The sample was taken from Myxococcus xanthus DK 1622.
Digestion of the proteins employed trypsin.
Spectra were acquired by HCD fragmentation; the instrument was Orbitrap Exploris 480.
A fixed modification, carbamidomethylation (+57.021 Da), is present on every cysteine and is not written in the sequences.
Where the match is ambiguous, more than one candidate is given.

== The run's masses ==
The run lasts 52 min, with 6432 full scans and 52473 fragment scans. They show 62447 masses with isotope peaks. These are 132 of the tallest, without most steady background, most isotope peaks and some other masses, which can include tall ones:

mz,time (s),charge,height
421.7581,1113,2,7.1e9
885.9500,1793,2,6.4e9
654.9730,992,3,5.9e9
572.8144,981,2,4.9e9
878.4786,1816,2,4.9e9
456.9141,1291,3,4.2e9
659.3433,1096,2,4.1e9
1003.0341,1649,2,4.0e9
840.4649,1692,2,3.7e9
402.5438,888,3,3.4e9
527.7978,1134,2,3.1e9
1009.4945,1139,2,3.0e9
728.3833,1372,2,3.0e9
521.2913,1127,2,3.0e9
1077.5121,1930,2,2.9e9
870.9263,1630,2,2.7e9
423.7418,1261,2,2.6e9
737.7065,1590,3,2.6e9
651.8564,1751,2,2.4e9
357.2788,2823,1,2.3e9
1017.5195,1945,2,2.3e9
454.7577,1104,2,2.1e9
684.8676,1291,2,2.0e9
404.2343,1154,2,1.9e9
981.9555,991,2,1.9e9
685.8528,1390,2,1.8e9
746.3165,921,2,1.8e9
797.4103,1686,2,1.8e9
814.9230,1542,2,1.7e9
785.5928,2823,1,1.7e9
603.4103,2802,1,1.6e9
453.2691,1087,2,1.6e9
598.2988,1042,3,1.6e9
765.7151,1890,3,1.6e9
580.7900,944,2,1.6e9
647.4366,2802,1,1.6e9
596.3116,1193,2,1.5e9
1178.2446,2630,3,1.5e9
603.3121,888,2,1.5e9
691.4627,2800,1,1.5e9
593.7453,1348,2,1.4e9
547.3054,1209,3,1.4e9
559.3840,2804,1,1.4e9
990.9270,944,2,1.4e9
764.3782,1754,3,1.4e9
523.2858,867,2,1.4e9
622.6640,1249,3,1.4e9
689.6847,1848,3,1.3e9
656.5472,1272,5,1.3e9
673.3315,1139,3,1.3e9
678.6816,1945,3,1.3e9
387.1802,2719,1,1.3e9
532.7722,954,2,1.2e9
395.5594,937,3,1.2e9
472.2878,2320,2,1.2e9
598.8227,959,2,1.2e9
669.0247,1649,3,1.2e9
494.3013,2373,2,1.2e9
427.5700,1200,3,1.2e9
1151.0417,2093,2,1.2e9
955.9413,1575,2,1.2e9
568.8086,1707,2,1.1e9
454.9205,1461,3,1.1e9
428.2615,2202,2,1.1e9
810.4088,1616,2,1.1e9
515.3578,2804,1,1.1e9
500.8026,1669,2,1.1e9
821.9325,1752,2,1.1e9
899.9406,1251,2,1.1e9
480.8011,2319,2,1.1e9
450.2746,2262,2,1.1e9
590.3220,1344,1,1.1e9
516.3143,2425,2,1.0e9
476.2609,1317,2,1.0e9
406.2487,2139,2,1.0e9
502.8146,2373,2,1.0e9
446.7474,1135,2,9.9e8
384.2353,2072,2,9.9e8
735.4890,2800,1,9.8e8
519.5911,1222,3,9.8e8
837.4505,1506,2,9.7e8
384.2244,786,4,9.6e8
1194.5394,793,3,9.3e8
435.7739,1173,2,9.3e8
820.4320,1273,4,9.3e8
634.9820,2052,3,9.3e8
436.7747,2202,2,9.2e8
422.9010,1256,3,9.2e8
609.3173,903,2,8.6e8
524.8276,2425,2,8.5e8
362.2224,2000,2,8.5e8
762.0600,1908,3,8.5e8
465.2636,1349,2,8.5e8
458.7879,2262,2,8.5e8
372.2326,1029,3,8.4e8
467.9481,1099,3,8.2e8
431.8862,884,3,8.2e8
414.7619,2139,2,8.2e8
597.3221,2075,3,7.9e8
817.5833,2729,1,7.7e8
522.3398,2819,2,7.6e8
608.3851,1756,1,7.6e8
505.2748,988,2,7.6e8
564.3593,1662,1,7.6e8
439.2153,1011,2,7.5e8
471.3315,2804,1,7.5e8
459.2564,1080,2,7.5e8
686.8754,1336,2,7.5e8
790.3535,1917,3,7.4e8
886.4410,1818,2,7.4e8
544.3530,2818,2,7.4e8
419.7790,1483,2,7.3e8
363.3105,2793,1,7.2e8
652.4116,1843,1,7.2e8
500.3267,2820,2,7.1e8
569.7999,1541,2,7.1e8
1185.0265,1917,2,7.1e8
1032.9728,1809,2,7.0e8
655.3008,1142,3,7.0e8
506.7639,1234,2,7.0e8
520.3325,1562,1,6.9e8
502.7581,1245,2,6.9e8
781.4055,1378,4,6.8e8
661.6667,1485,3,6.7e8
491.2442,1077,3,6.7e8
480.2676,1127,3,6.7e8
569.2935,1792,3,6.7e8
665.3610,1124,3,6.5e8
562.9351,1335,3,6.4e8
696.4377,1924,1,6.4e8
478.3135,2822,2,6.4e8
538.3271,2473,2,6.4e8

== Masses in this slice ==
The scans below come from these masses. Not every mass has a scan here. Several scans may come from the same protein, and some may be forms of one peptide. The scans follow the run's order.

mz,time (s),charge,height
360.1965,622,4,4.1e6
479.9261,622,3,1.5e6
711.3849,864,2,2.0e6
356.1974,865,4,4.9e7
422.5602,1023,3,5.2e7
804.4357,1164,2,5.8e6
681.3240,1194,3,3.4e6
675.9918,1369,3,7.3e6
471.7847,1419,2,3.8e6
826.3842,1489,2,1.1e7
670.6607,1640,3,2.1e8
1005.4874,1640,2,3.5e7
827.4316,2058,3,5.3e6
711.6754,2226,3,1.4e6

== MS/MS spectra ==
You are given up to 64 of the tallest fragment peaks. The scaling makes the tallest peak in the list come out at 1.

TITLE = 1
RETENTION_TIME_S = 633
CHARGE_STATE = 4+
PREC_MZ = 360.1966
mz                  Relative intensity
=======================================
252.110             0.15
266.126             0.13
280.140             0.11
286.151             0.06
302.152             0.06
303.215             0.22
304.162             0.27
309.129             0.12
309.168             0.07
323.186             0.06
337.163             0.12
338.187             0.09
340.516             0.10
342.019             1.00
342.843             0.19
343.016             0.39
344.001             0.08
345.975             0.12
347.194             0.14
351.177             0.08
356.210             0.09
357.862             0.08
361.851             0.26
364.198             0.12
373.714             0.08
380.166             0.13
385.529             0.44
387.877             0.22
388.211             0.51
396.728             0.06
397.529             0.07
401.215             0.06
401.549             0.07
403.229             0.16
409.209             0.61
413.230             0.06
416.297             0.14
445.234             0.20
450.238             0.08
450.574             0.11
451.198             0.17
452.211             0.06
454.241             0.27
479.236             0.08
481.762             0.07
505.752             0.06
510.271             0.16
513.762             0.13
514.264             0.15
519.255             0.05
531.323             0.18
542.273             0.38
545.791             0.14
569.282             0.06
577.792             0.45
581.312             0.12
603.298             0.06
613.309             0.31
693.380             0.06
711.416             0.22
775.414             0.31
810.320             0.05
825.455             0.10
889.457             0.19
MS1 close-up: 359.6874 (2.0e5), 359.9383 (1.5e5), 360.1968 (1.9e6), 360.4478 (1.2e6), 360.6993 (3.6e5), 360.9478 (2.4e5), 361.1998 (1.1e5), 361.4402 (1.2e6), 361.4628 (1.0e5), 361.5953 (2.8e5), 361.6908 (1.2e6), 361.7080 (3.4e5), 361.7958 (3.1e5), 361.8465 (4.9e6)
Best hit: LVAAGHNPM[+15.9949]DIKR [confident, 99%]
Annotation: 252.110 HN internal | 266.126 AGH internal | 303.215 y_2 | 309.129 GHN internal | 337.163 AAGH internal | 342.843 y_8^3+ | 356.210 y_6-CH4SO^2+ | 361.851 y_9^3+ | 380.166 AGHN internal | 385.529 y_10^3+ | 388.211 y_6^2+ | 409.209 y_11^3+ | 413.230 y_7-CH4SO^2+ | 416.297 y_3 | 445.234 y_7^2+ | 481.762 y_8-CH4SO^2+ | 510.271 y_9-CH4SO^2+ | 513.762 y_8^2+ | 514.264 y_8^2+ isotope | 531.323 y_4 | 542.273 y_9^2+ | 545.791 y_10-CH4SO^2+ | 569.282 y_10-NH3^2+ | 577.792 y_10^2+ | 581.312 y_11-CH4SO^2+ | 613.309 y_11^2+ | 711.416 y_6-CH4SO | 775.414 y_6 | 825.455 y_7-CH4SO | 889.457 y_7

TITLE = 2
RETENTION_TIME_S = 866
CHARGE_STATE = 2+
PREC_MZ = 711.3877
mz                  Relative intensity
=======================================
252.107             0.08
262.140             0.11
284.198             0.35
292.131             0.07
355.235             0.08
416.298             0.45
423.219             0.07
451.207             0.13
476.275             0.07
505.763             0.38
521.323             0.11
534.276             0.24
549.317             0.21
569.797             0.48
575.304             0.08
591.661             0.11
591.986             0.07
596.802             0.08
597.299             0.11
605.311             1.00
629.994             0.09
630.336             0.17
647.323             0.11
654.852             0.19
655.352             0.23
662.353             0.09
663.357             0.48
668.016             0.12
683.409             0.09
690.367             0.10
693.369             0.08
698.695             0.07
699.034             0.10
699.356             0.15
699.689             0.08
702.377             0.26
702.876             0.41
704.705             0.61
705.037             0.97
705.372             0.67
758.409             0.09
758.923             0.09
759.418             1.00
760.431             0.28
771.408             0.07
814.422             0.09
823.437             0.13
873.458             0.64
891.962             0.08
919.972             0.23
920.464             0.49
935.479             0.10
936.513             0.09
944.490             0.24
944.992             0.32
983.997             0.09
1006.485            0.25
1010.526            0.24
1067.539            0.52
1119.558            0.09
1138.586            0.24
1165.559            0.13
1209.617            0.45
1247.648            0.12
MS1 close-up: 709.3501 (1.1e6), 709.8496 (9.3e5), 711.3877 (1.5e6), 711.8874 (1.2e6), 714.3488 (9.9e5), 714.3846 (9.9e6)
Against scan 1, the neutral mass is about 16.00 Da lighter. Recurring here: that scan's y_3. Shifted by that mass, divided by the ion's charge: that scan's y_6 to 759.418, y_7 to 873.458, y_8^2+ to 505.763, y_9^2+ to 534.276, y_10^2+ to 569.797.
Best hit: LVAAGHNPMDIKR [confident, 99%]
Annotation: 252.107 HN internal | 284.198 b_3 | 355.235 b_4 | 416.298 y_3 | 505.763 y_8^2+ | 521.323 a_6 | 534.276 y_9^2+ | 549.317 b_6 | 569.797 y_10^2+ | 596.802 y_11-NH3^2+ | 597.299 y_11-NH3^2+ isotope | 605.311 y_11^2+ | 654.852 y_12^2+ | 655.352 y_12^2+ isotope | 662.353 y_5 | 663.357 b_7 | 702.377 p-H2O^2+ | 702.876 p-NH3^2+ | 759.418 y_6 | 873.458 y_7 | 1006.485 b_10 | 1010.526 y_8 | 1067.539 y_9 | 1119.558 b_11 | 1138.586 y_10 | 1209.617 y_11 | 1247.648 b_12

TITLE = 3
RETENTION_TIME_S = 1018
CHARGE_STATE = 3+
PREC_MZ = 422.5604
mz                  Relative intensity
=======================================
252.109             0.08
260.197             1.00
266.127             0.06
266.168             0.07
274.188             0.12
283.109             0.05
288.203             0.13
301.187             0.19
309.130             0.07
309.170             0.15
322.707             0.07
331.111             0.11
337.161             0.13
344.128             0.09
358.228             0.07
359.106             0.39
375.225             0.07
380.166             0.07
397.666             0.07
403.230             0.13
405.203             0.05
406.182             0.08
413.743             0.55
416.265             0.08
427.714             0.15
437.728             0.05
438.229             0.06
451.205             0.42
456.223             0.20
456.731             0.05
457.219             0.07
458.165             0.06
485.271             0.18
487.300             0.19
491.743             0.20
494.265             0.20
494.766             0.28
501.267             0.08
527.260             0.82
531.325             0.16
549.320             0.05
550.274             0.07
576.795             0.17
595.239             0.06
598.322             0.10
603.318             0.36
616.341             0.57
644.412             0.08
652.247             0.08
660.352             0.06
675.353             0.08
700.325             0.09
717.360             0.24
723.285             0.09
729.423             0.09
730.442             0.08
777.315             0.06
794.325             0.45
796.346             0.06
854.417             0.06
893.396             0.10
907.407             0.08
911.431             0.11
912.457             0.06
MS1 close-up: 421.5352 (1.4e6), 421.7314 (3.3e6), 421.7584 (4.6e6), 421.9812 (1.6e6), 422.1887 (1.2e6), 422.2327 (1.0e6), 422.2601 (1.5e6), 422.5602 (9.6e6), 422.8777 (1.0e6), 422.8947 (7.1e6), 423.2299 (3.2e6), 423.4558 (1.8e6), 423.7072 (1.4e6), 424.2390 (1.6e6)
Relative to scan 2, this peptide measures about 156.10 Da lighter. Shared peaks include scan 2's b_6. Shifted by that mass, divided by the ion's charge: that scan's y_3 to 260.197 (y_2 here), y_6 to 603.318 (y_5 here), y_7 to 717.360 (y_6 here), y_8 to 854.417 (y_7 here), y_8^2+ to 427.714 (y_7^2+ here).
Best hit: LVAAGHNPMDIK [confident, 99%]
Annotation: 260.197 y_2 | 266.127 AGH internal | 309.130 GHN internal | 337.161 AAGH internal | 344.128 PMD internal | 375.225 y_3 | 380.166 AGHN internal | 406.182 GHNP internal | 427.714 y_7^2+ | 456.223 y_8^2+ | 491.743 y_9^2+ | 527.260 y_10^2+ | 549.320 b_6 | 576.795 y_11^2+ | 603.318 y_5 | 717.360 y_6 | 854.417 y_7 | 911.431 y_8

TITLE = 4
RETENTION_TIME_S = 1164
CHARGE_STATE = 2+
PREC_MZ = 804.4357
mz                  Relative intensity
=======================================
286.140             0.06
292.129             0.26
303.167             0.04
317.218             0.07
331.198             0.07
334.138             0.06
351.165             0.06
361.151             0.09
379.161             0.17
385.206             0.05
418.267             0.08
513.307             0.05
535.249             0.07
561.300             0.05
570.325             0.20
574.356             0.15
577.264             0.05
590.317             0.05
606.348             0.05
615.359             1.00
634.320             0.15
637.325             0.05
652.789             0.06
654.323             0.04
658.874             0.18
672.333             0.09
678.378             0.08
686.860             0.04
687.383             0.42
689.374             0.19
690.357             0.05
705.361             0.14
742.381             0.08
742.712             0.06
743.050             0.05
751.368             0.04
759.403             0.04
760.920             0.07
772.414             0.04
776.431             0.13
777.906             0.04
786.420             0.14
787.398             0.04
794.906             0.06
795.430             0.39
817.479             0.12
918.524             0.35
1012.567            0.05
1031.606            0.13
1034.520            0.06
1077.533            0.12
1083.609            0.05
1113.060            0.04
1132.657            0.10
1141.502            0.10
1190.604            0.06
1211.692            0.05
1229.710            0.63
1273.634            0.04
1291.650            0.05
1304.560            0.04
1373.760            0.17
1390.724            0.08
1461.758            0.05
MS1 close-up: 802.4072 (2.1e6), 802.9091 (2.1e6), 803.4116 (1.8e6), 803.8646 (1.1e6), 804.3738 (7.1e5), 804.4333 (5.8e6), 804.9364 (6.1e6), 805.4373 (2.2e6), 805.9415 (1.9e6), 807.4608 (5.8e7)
Best hit: SFGSPTITKDGVTVAK [confident, 99%]
Annotation: 286.140 SPT internal | 292.129 b_3 | 317.218 y_3 | 351.165 a_4 | 361.151 b_4-H2O | 379.161 b_4 | 418.267 y_4 | 574.356 y_6 | 577.264 b_6 | 606.348 y_12-H2O^2+ | 615.359 y_12^2+ | 637.325 b_13-H2O^2+ | 658.874 y_13^2+ | 672.333 b_7-H2O | 678.378 y_14-H2O^2+ | 686.860 b_14-H2O^2+ | 687.383 y_14^2+ | 760.920 y_15^2+ | 795.430 p-H2O^2+ | 817.479 y_8 | 918.524 y_9 | 1031.606 y_10 | 1034.520 b_10 | 1132.657 y_11 | 1190.604 b_12 | 1211.692 y_12-H2O | 1229.710 y_12 | 1273.634 b_13-H2O | 1291.650 b_13 | 1373.760 y_14 | 1390.724 b_14 | 1461.758 b_15

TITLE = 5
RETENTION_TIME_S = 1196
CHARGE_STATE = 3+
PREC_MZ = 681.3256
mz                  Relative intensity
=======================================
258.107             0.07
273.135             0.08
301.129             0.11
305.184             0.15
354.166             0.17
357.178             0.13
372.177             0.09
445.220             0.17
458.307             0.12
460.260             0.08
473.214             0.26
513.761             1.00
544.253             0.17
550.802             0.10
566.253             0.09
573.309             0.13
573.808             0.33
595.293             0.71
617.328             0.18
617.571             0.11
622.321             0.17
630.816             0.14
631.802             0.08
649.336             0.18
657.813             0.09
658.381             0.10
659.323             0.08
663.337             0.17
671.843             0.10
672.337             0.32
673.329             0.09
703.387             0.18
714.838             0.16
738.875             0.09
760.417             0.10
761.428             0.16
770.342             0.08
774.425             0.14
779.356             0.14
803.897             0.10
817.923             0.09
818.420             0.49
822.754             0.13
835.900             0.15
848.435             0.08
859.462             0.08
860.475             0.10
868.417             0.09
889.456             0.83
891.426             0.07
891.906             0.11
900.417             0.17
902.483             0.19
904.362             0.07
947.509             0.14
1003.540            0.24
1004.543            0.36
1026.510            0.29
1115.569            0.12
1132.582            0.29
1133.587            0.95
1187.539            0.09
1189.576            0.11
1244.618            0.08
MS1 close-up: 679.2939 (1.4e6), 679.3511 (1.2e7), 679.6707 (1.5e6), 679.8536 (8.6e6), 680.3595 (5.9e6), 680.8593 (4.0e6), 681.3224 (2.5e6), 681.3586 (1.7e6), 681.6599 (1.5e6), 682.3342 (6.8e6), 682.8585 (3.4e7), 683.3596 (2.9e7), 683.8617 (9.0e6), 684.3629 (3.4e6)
Best hit: EIELENKFENM[+15.9949]GAQM[+15.9949]VK [fairly confident, 90%]
Annotation: 354.166 b_3-H2O | 372.177 b_3 | 649.336 y_6 | 657.813 y_11^2+ | 714.838 y_12^2+ | 770.342 y_13-H2O^2+ | 779.356 y_13^2+ | 803.897 y_14-CH4SO^2+ | 835.900 y_14^2+ | 868.417 y_15-CH4SO^2+ | 891.426 y_15-H2O^2+ | 891.906 y_15-NH3^2+ | 900.417 y_15^2+

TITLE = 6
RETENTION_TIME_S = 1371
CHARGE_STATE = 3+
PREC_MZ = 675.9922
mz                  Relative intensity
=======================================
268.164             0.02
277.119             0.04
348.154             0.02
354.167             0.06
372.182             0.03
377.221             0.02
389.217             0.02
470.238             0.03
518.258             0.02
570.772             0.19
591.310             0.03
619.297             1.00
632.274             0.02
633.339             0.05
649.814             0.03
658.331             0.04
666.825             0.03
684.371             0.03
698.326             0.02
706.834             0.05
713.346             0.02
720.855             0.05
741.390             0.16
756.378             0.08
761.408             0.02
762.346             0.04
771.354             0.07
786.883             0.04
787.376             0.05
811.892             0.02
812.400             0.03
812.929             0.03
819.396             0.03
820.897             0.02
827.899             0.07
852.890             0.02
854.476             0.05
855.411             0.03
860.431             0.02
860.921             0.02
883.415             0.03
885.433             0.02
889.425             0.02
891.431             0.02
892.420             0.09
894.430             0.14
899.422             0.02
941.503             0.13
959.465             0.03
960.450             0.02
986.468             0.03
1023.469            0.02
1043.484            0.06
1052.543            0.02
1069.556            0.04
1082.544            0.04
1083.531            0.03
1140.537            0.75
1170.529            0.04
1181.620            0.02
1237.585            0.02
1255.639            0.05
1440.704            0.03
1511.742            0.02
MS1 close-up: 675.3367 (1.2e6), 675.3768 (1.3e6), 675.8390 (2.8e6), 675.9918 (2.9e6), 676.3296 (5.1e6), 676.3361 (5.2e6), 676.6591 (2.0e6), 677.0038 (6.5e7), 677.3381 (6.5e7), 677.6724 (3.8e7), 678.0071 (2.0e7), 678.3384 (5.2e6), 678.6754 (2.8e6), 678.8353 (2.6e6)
Relative to scan 5, the neutral mass is about 16.00 Da lighter. Moved by the same mass, divided by the ion's charge: that scan's y_6 to 633.339, y_11^2+ to 649.814, y_12^2+ to 706.834, y_13^2+ to 771.354, y_14^2+ to 827.899.
Best hit: EIELENKFENM[+15.9949]GAQMVK [confident, 99%]
Annotation: 354.167 b_3-H2O | 377.221 y_3 | 633.339 y_6 | 649.814 y_11^2+ | 698.326 y_12-NH3^2+ | 706.834 y_12^2+ | 762.346 y_13-H2O^2+ | 771.354 y_13^2+ | 827.899 y_14^2+ | 883.415 y_15-H2O^2+ | 892.420 y_15^2+ | 959.465 y_9-CH4SO | 1023.469 y_9 | 1170.529 y_10
Further peaks fit a co-eluting peptide: LPPGSSMETLYR [z=2] - 812.400 y_6 | 1043.484 y_9 | 1140.537 y_10 | 1237.585 y_11

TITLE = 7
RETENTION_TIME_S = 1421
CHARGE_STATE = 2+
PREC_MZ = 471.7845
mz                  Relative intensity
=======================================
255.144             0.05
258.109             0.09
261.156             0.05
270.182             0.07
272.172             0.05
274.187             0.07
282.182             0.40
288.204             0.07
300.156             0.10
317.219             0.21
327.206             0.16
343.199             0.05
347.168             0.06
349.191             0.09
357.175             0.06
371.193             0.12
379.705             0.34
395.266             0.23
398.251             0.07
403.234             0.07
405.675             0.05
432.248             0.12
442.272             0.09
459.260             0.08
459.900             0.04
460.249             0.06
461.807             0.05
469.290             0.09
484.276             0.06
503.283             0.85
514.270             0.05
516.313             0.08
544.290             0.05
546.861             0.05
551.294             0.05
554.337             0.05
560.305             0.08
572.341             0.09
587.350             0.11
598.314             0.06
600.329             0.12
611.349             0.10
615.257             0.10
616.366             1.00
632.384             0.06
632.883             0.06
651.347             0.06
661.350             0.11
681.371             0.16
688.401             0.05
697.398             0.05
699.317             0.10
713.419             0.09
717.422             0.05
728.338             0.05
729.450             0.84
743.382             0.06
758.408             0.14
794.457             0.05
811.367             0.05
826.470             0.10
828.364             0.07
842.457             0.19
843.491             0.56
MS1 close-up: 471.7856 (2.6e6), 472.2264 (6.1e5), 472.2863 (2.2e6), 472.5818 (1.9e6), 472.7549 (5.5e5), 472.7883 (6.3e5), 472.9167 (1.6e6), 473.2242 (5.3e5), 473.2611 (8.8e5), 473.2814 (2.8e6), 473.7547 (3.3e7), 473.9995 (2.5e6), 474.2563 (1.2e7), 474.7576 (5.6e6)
Best hit: VNILADAVK [confident, 99%]
Annotation: 258.109 ADA internal | 300.156 LAD internal | 317.219 y_3 | 327.206 b_3 | 357.175 ADAV internal | 371.193 LADA internal | 432.248 y_4 | 503.283 y_5 | 616.366 y_6 | 697.398 b_7 | 729.450 y_7 | 826.470 y_8-NH3 | 843.491 y_8

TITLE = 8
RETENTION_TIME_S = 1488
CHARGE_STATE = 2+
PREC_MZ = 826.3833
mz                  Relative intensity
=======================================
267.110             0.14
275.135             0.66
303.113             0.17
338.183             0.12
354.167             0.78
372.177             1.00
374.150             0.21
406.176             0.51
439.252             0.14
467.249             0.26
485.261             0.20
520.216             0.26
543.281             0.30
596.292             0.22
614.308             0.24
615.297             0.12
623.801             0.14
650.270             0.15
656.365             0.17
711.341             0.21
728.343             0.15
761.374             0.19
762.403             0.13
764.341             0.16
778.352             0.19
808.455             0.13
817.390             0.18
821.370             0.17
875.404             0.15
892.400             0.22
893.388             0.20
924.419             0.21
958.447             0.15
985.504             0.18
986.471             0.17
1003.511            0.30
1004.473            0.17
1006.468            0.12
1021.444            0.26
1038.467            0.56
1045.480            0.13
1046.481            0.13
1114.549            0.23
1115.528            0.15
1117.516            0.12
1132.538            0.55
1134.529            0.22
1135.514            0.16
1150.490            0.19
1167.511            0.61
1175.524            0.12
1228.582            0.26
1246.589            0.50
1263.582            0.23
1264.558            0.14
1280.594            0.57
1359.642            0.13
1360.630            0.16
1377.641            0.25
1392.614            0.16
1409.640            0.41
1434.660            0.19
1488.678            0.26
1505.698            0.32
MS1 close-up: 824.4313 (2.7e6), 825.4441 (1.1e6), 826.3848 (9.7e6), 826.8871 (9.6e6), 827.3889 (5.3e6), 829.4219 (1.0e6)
Best hit: EIELENKFENMGAQ [confident, 99%]
Annotation: 275.135 y_3 | 303.113 NMG internal | 354.167 b_3-H2O | 372.177 b_3 | 374.150 NMGA internal | 406.176 y_4 | 467.249 b_4-H2O | 485.261 b_4 | 520.216 y_5 | 596.292 b_5-H2O | 614.308 b_5 | 623.801 b_10^2+ | 728.343 b_6 | 924.419 y_8 | 985.504 b_8-H2O | 1003.511 b_8 | 1021.444 y_9-NH3 | 1038.467 y_9 | 1114.549 b_9-H2O | 1115.528 b_9-NH3 | 1150.490 y_10-NH3 | 1167.511 y_10 | 1228.582 b_10-H2O | 1246.589 b_10 | 1280.594 y_11 | 1377.641 b_11 | 1392.614 y_12-NH3 | 1409.640 y_12 | 1434.660 b_12 | 1488.678 b_13-NH3 | 1505.698 b_13

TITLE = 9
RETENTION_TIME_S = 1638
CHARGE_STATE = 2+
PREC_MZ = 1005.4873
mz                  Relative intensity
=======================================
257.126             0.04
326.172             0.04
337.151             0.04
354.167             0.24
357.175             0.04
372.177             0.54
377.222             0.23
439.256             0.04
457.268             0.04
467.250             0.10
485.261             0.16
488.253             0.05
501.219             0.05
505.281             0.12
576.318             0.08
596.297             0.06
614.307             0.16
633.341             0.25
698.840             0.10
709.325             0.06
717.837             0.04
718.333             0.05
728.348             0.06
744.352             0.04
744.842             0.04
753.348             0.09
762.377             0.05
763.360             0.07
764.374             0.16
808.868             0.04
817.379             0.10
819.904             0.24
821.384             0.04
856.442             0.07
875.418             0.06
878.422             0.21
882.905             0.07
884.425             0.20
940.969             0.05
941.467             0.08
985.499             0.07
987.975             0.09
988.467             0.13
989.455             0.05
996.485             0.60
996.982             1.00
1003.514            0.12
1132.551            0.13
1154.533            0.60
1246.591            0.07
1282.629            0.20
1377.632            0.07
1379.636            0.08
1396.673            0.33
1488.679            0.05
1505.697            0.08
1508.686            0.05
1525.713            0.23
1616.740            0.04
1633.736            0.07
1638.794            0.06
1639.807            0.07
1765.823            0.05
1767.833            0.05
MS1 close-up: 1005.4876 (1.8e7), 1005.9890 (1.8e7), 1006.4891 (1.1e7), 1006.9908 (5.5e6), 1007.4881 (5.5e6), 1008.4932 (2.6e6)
Relative to scan 6, this peptide measures about 15.99 Da lighter. The peaks in common include scan 6's y_3 and y_6. Shifted by that mass, divided by the ion's charge: scan 6's y_10 to 1154.533, y_12^2+ to 698.840, y_13^2+ to 763.360, y_14^2+ to 819.904, y_15^2+ to 884.425.
Best hit: EIELENKFENMGAQMVK [confident, 99%]
Annotation: 257.126 GAQ internal | 354.167 b_3-H2O | 357.175 LEN internal | 372.177 b_3 | 377.222 y_3 | 457.268 a_4 | 467.250 b_4-H2O | 485.261 b_4 | 488.253 y_4-NH3 | 505.281 y_4 | 576.318 y_5 | 596.297 b_5-H2O | 614.307 b_5 | 633.341 y_6 | 698.840 y_12^2+ | 709.325 b_12-NH3^2+ | 717.837 b_12^2+ | 718.333 b_12^2+ isotope | 728.348 b_6 | 744.352 b_13-H2O^2+ | 744.842 b_13-NH3^2+ | 753.348 b_13^2+ | 763.360 y_13^2+ | 764.374 y_7 | 808.868 b_14-NH3^2+ | 817.379 b_14^2+ | 819.904 y_14^2+ | 856.442 b_7 | 875.418 y_15-H2O^2+ | 878.422 y_8 | 882.905 b_15^2+ | 884.425 y_15^2+ | 940.969 y_16^2+ | 941.467 y_16^2+ isotope | 985.499 b_8-H2O | 989.455 y_9-H2O | 996.485 p-H2O^2+ | 996.982 p-NH3^2+ | 1003.514 b_8 | 1132.551 b_9 | 1154.533 y_10 | 1246.591 b_10 | 1282.629 y_11 | 1377.632 b_11 | 1379.636 y_12-NH3 | 1396.673 y_12 | 1488.679 b_13-NH3 | 1505.697 b_13 | 1508.686 y_13-NH3 | 1525.713 y_13 | 1616.740 b_14-NH3 | 1633.736 b_14 | 1638.794 y_14 | 1639.807 y_14 isotope | 1767.833 y_15

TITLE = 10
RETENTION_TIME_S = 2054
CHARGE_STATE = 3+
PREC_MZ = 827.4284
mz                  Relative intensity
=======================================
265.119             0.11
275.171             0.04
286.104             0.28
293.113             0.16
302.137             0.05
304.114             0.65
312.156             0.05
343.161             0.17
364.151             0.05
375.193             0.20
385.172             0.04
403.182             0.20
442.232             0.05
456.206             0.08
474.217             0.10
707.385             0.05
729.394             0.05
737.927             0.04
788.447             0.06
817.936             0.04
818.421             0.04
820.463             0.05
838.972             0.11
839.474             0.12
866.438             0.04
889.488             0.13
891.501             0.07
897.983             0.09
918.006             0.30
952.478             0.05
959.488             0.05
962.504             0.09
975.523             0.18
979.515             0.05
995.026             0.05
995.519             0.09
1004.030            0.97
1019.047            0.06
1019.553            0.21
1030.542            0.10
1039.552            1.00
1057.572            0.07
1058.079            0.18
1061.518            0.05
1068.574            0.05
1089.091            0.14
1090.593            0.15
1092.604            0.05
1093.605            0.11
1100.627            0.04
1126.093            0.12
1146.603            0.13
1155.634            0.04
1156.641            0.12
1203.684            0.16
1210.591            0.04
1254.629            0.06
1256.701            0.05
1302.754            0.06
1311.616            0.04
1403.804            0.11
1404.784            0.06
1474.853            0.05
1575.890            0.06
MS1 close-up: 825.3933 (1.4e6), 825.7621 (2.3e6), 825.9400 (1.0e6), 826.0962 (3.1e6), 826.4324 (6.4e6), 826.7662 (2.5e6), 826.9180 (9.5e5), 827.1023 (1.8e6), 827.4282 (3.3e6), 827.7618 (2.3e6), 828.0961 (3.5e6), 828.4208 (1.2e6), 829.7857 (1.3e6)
Best hit: TSDVAGDGTTTATVLAQAIFREGAK [confident, 99%]
Annotation: 275.171 y_3 | 286.104 b_3-H2O | 302.137 SDV internal | 304.114 b_3 | 343.161 DVAG internal | 385.172 b_4-H2O | 403.182 b_4 | 456.206 b_5-H2O | 474.217 b_5 | 707.385 y_6 | 737.927 y_14^2+ | 788.447 y_15^2+ | 820.463 y_7 | 838.972 y_16^2+ | 839.474 y_16^2+ isotope | 889.488 y_17^2+ | 891.501 y_8 | 918.006 y_18^2+ | 975.523 y_19^2+ | 995.026 y_20-H2O^2+ | 995.519 y_20-NH3^2+ | 1004.030 y_20^2+ | 1019.553 y_9 | 1030.542 y_21-H2O^2+ | 1039.552 y_21^2+ | 1089.091 y_22^2+ | 1090.593 y_10 | 1146.603 y_23^2+ | 1203.684 y_11 | 1302.754 y_12 | 1403.804 y_13 | 1474.853 y_14 | 1575.890 y_15

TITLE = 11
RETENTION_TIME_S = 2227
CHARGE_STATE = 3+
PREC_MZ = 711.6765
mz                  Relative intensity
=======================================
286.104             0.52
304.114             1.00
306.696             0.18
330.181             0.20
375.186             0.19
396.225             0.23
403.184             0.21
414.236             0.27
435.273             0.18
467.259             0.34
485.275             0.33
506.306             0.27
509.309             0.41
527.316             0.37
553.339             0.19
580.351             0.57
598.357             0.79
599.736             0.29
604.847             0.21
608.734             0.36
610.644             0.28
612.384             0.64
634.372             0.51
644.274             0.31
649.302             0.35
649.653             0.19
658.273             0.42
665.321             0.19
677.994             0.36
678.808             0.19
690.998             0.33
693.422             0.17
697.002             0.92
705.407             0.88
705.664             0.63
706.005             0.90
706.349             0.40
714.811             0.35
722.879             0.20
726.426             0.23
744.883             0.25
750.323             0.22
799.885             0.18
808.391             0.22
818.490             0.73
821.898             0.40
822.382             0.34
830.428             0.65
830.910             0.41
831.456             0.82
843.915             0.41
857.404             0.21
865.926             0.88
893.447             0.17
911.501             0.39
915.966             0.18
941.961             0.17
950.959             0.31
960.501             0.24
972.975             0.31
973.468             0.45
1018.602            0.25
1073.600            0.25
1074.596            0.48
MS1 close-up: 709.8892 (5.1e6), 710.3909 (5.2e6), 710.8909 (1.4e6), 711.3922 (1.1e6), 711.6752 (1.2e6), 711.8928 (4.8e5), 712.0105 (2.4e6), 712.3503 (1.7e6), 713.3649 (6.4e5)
Best hit: TSDVAGDGTTTATVLAQAIFR and a calcium ion in place of two protons (+37.947 Da), position not fixed by the fragments [tentative, 40%]
Annotation: 286.104 b_3-H2O | 304.114 b_3 | 375.186 a_4 | 403.184 b_4 | 435.273 y_3 | 506.306 y_4 | 610.644 y_18^3+ | 634.372 y_5 | 677.994 y_20^3+ | 705.407 y_6 | 706.005 p-NH3^3+ | 818.490 y_7 | 821.898 y_16-NH3^2+ | 865.926 y_17^2+ | 972.975 y_19^2+ | 973.468 y_19^2+ isotope | 1018.602 y_9

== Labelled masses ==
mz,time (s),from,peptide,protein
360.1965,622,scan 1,LVAAGHNPM[+15.9949]DIKR,groEL2
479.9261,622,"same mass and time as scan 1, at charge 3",LVAAGHNPM[+15.9949]DIKR,groEL2
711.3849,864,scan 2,LVAAGHNPMDIKR,groEL2
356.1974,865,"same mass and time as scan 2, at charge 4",LVAAGHNPMDIKR,groEL2
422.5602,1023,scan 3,LVAAGHNPMDIK,groEL2
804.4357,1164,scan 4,SFGSPTITKDGVTVAK,groEL2 (or a close relative)
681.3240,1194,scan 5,EIELENKFENM[+15.9949]GAQM[+15.9949]VK,groEL2
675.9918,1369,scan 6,EIELENKFENM[+15.9949]GAQMVK,groEL2
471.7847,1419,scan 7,VNILADAVK,groEL2
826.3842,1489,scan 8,EIELENKFENMGAQ,groEL2
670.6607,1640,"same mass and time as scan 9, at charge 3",EIELENKFENMGAQMVK,groEL2
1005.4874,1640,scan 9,EIELENKFENMGAQMVK,groEL2
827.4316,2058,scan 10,TSDVAGDGTTTATVLAQAIFREGAK,groEL2
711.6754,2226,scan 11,"TSDVAGDGTTTATVLAQAIFR, carrying a calcium ion in place of two protons (+37.947 Da) at an undetermined site (only a guess)","groEL2, if the peptide is right"

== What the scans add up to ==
- Scans 1, 2, 3, 4, 5, 6, 7, 8, 9 and 10: 7 peptides of Chaperonin GroEL 2 (groEL2, Q1D2S1). These scans cover residues 19-27, 42-74 and 80-117 of its 549 residues. 1 of the peptides could also come from a close relative. Scan 11 may belong here too.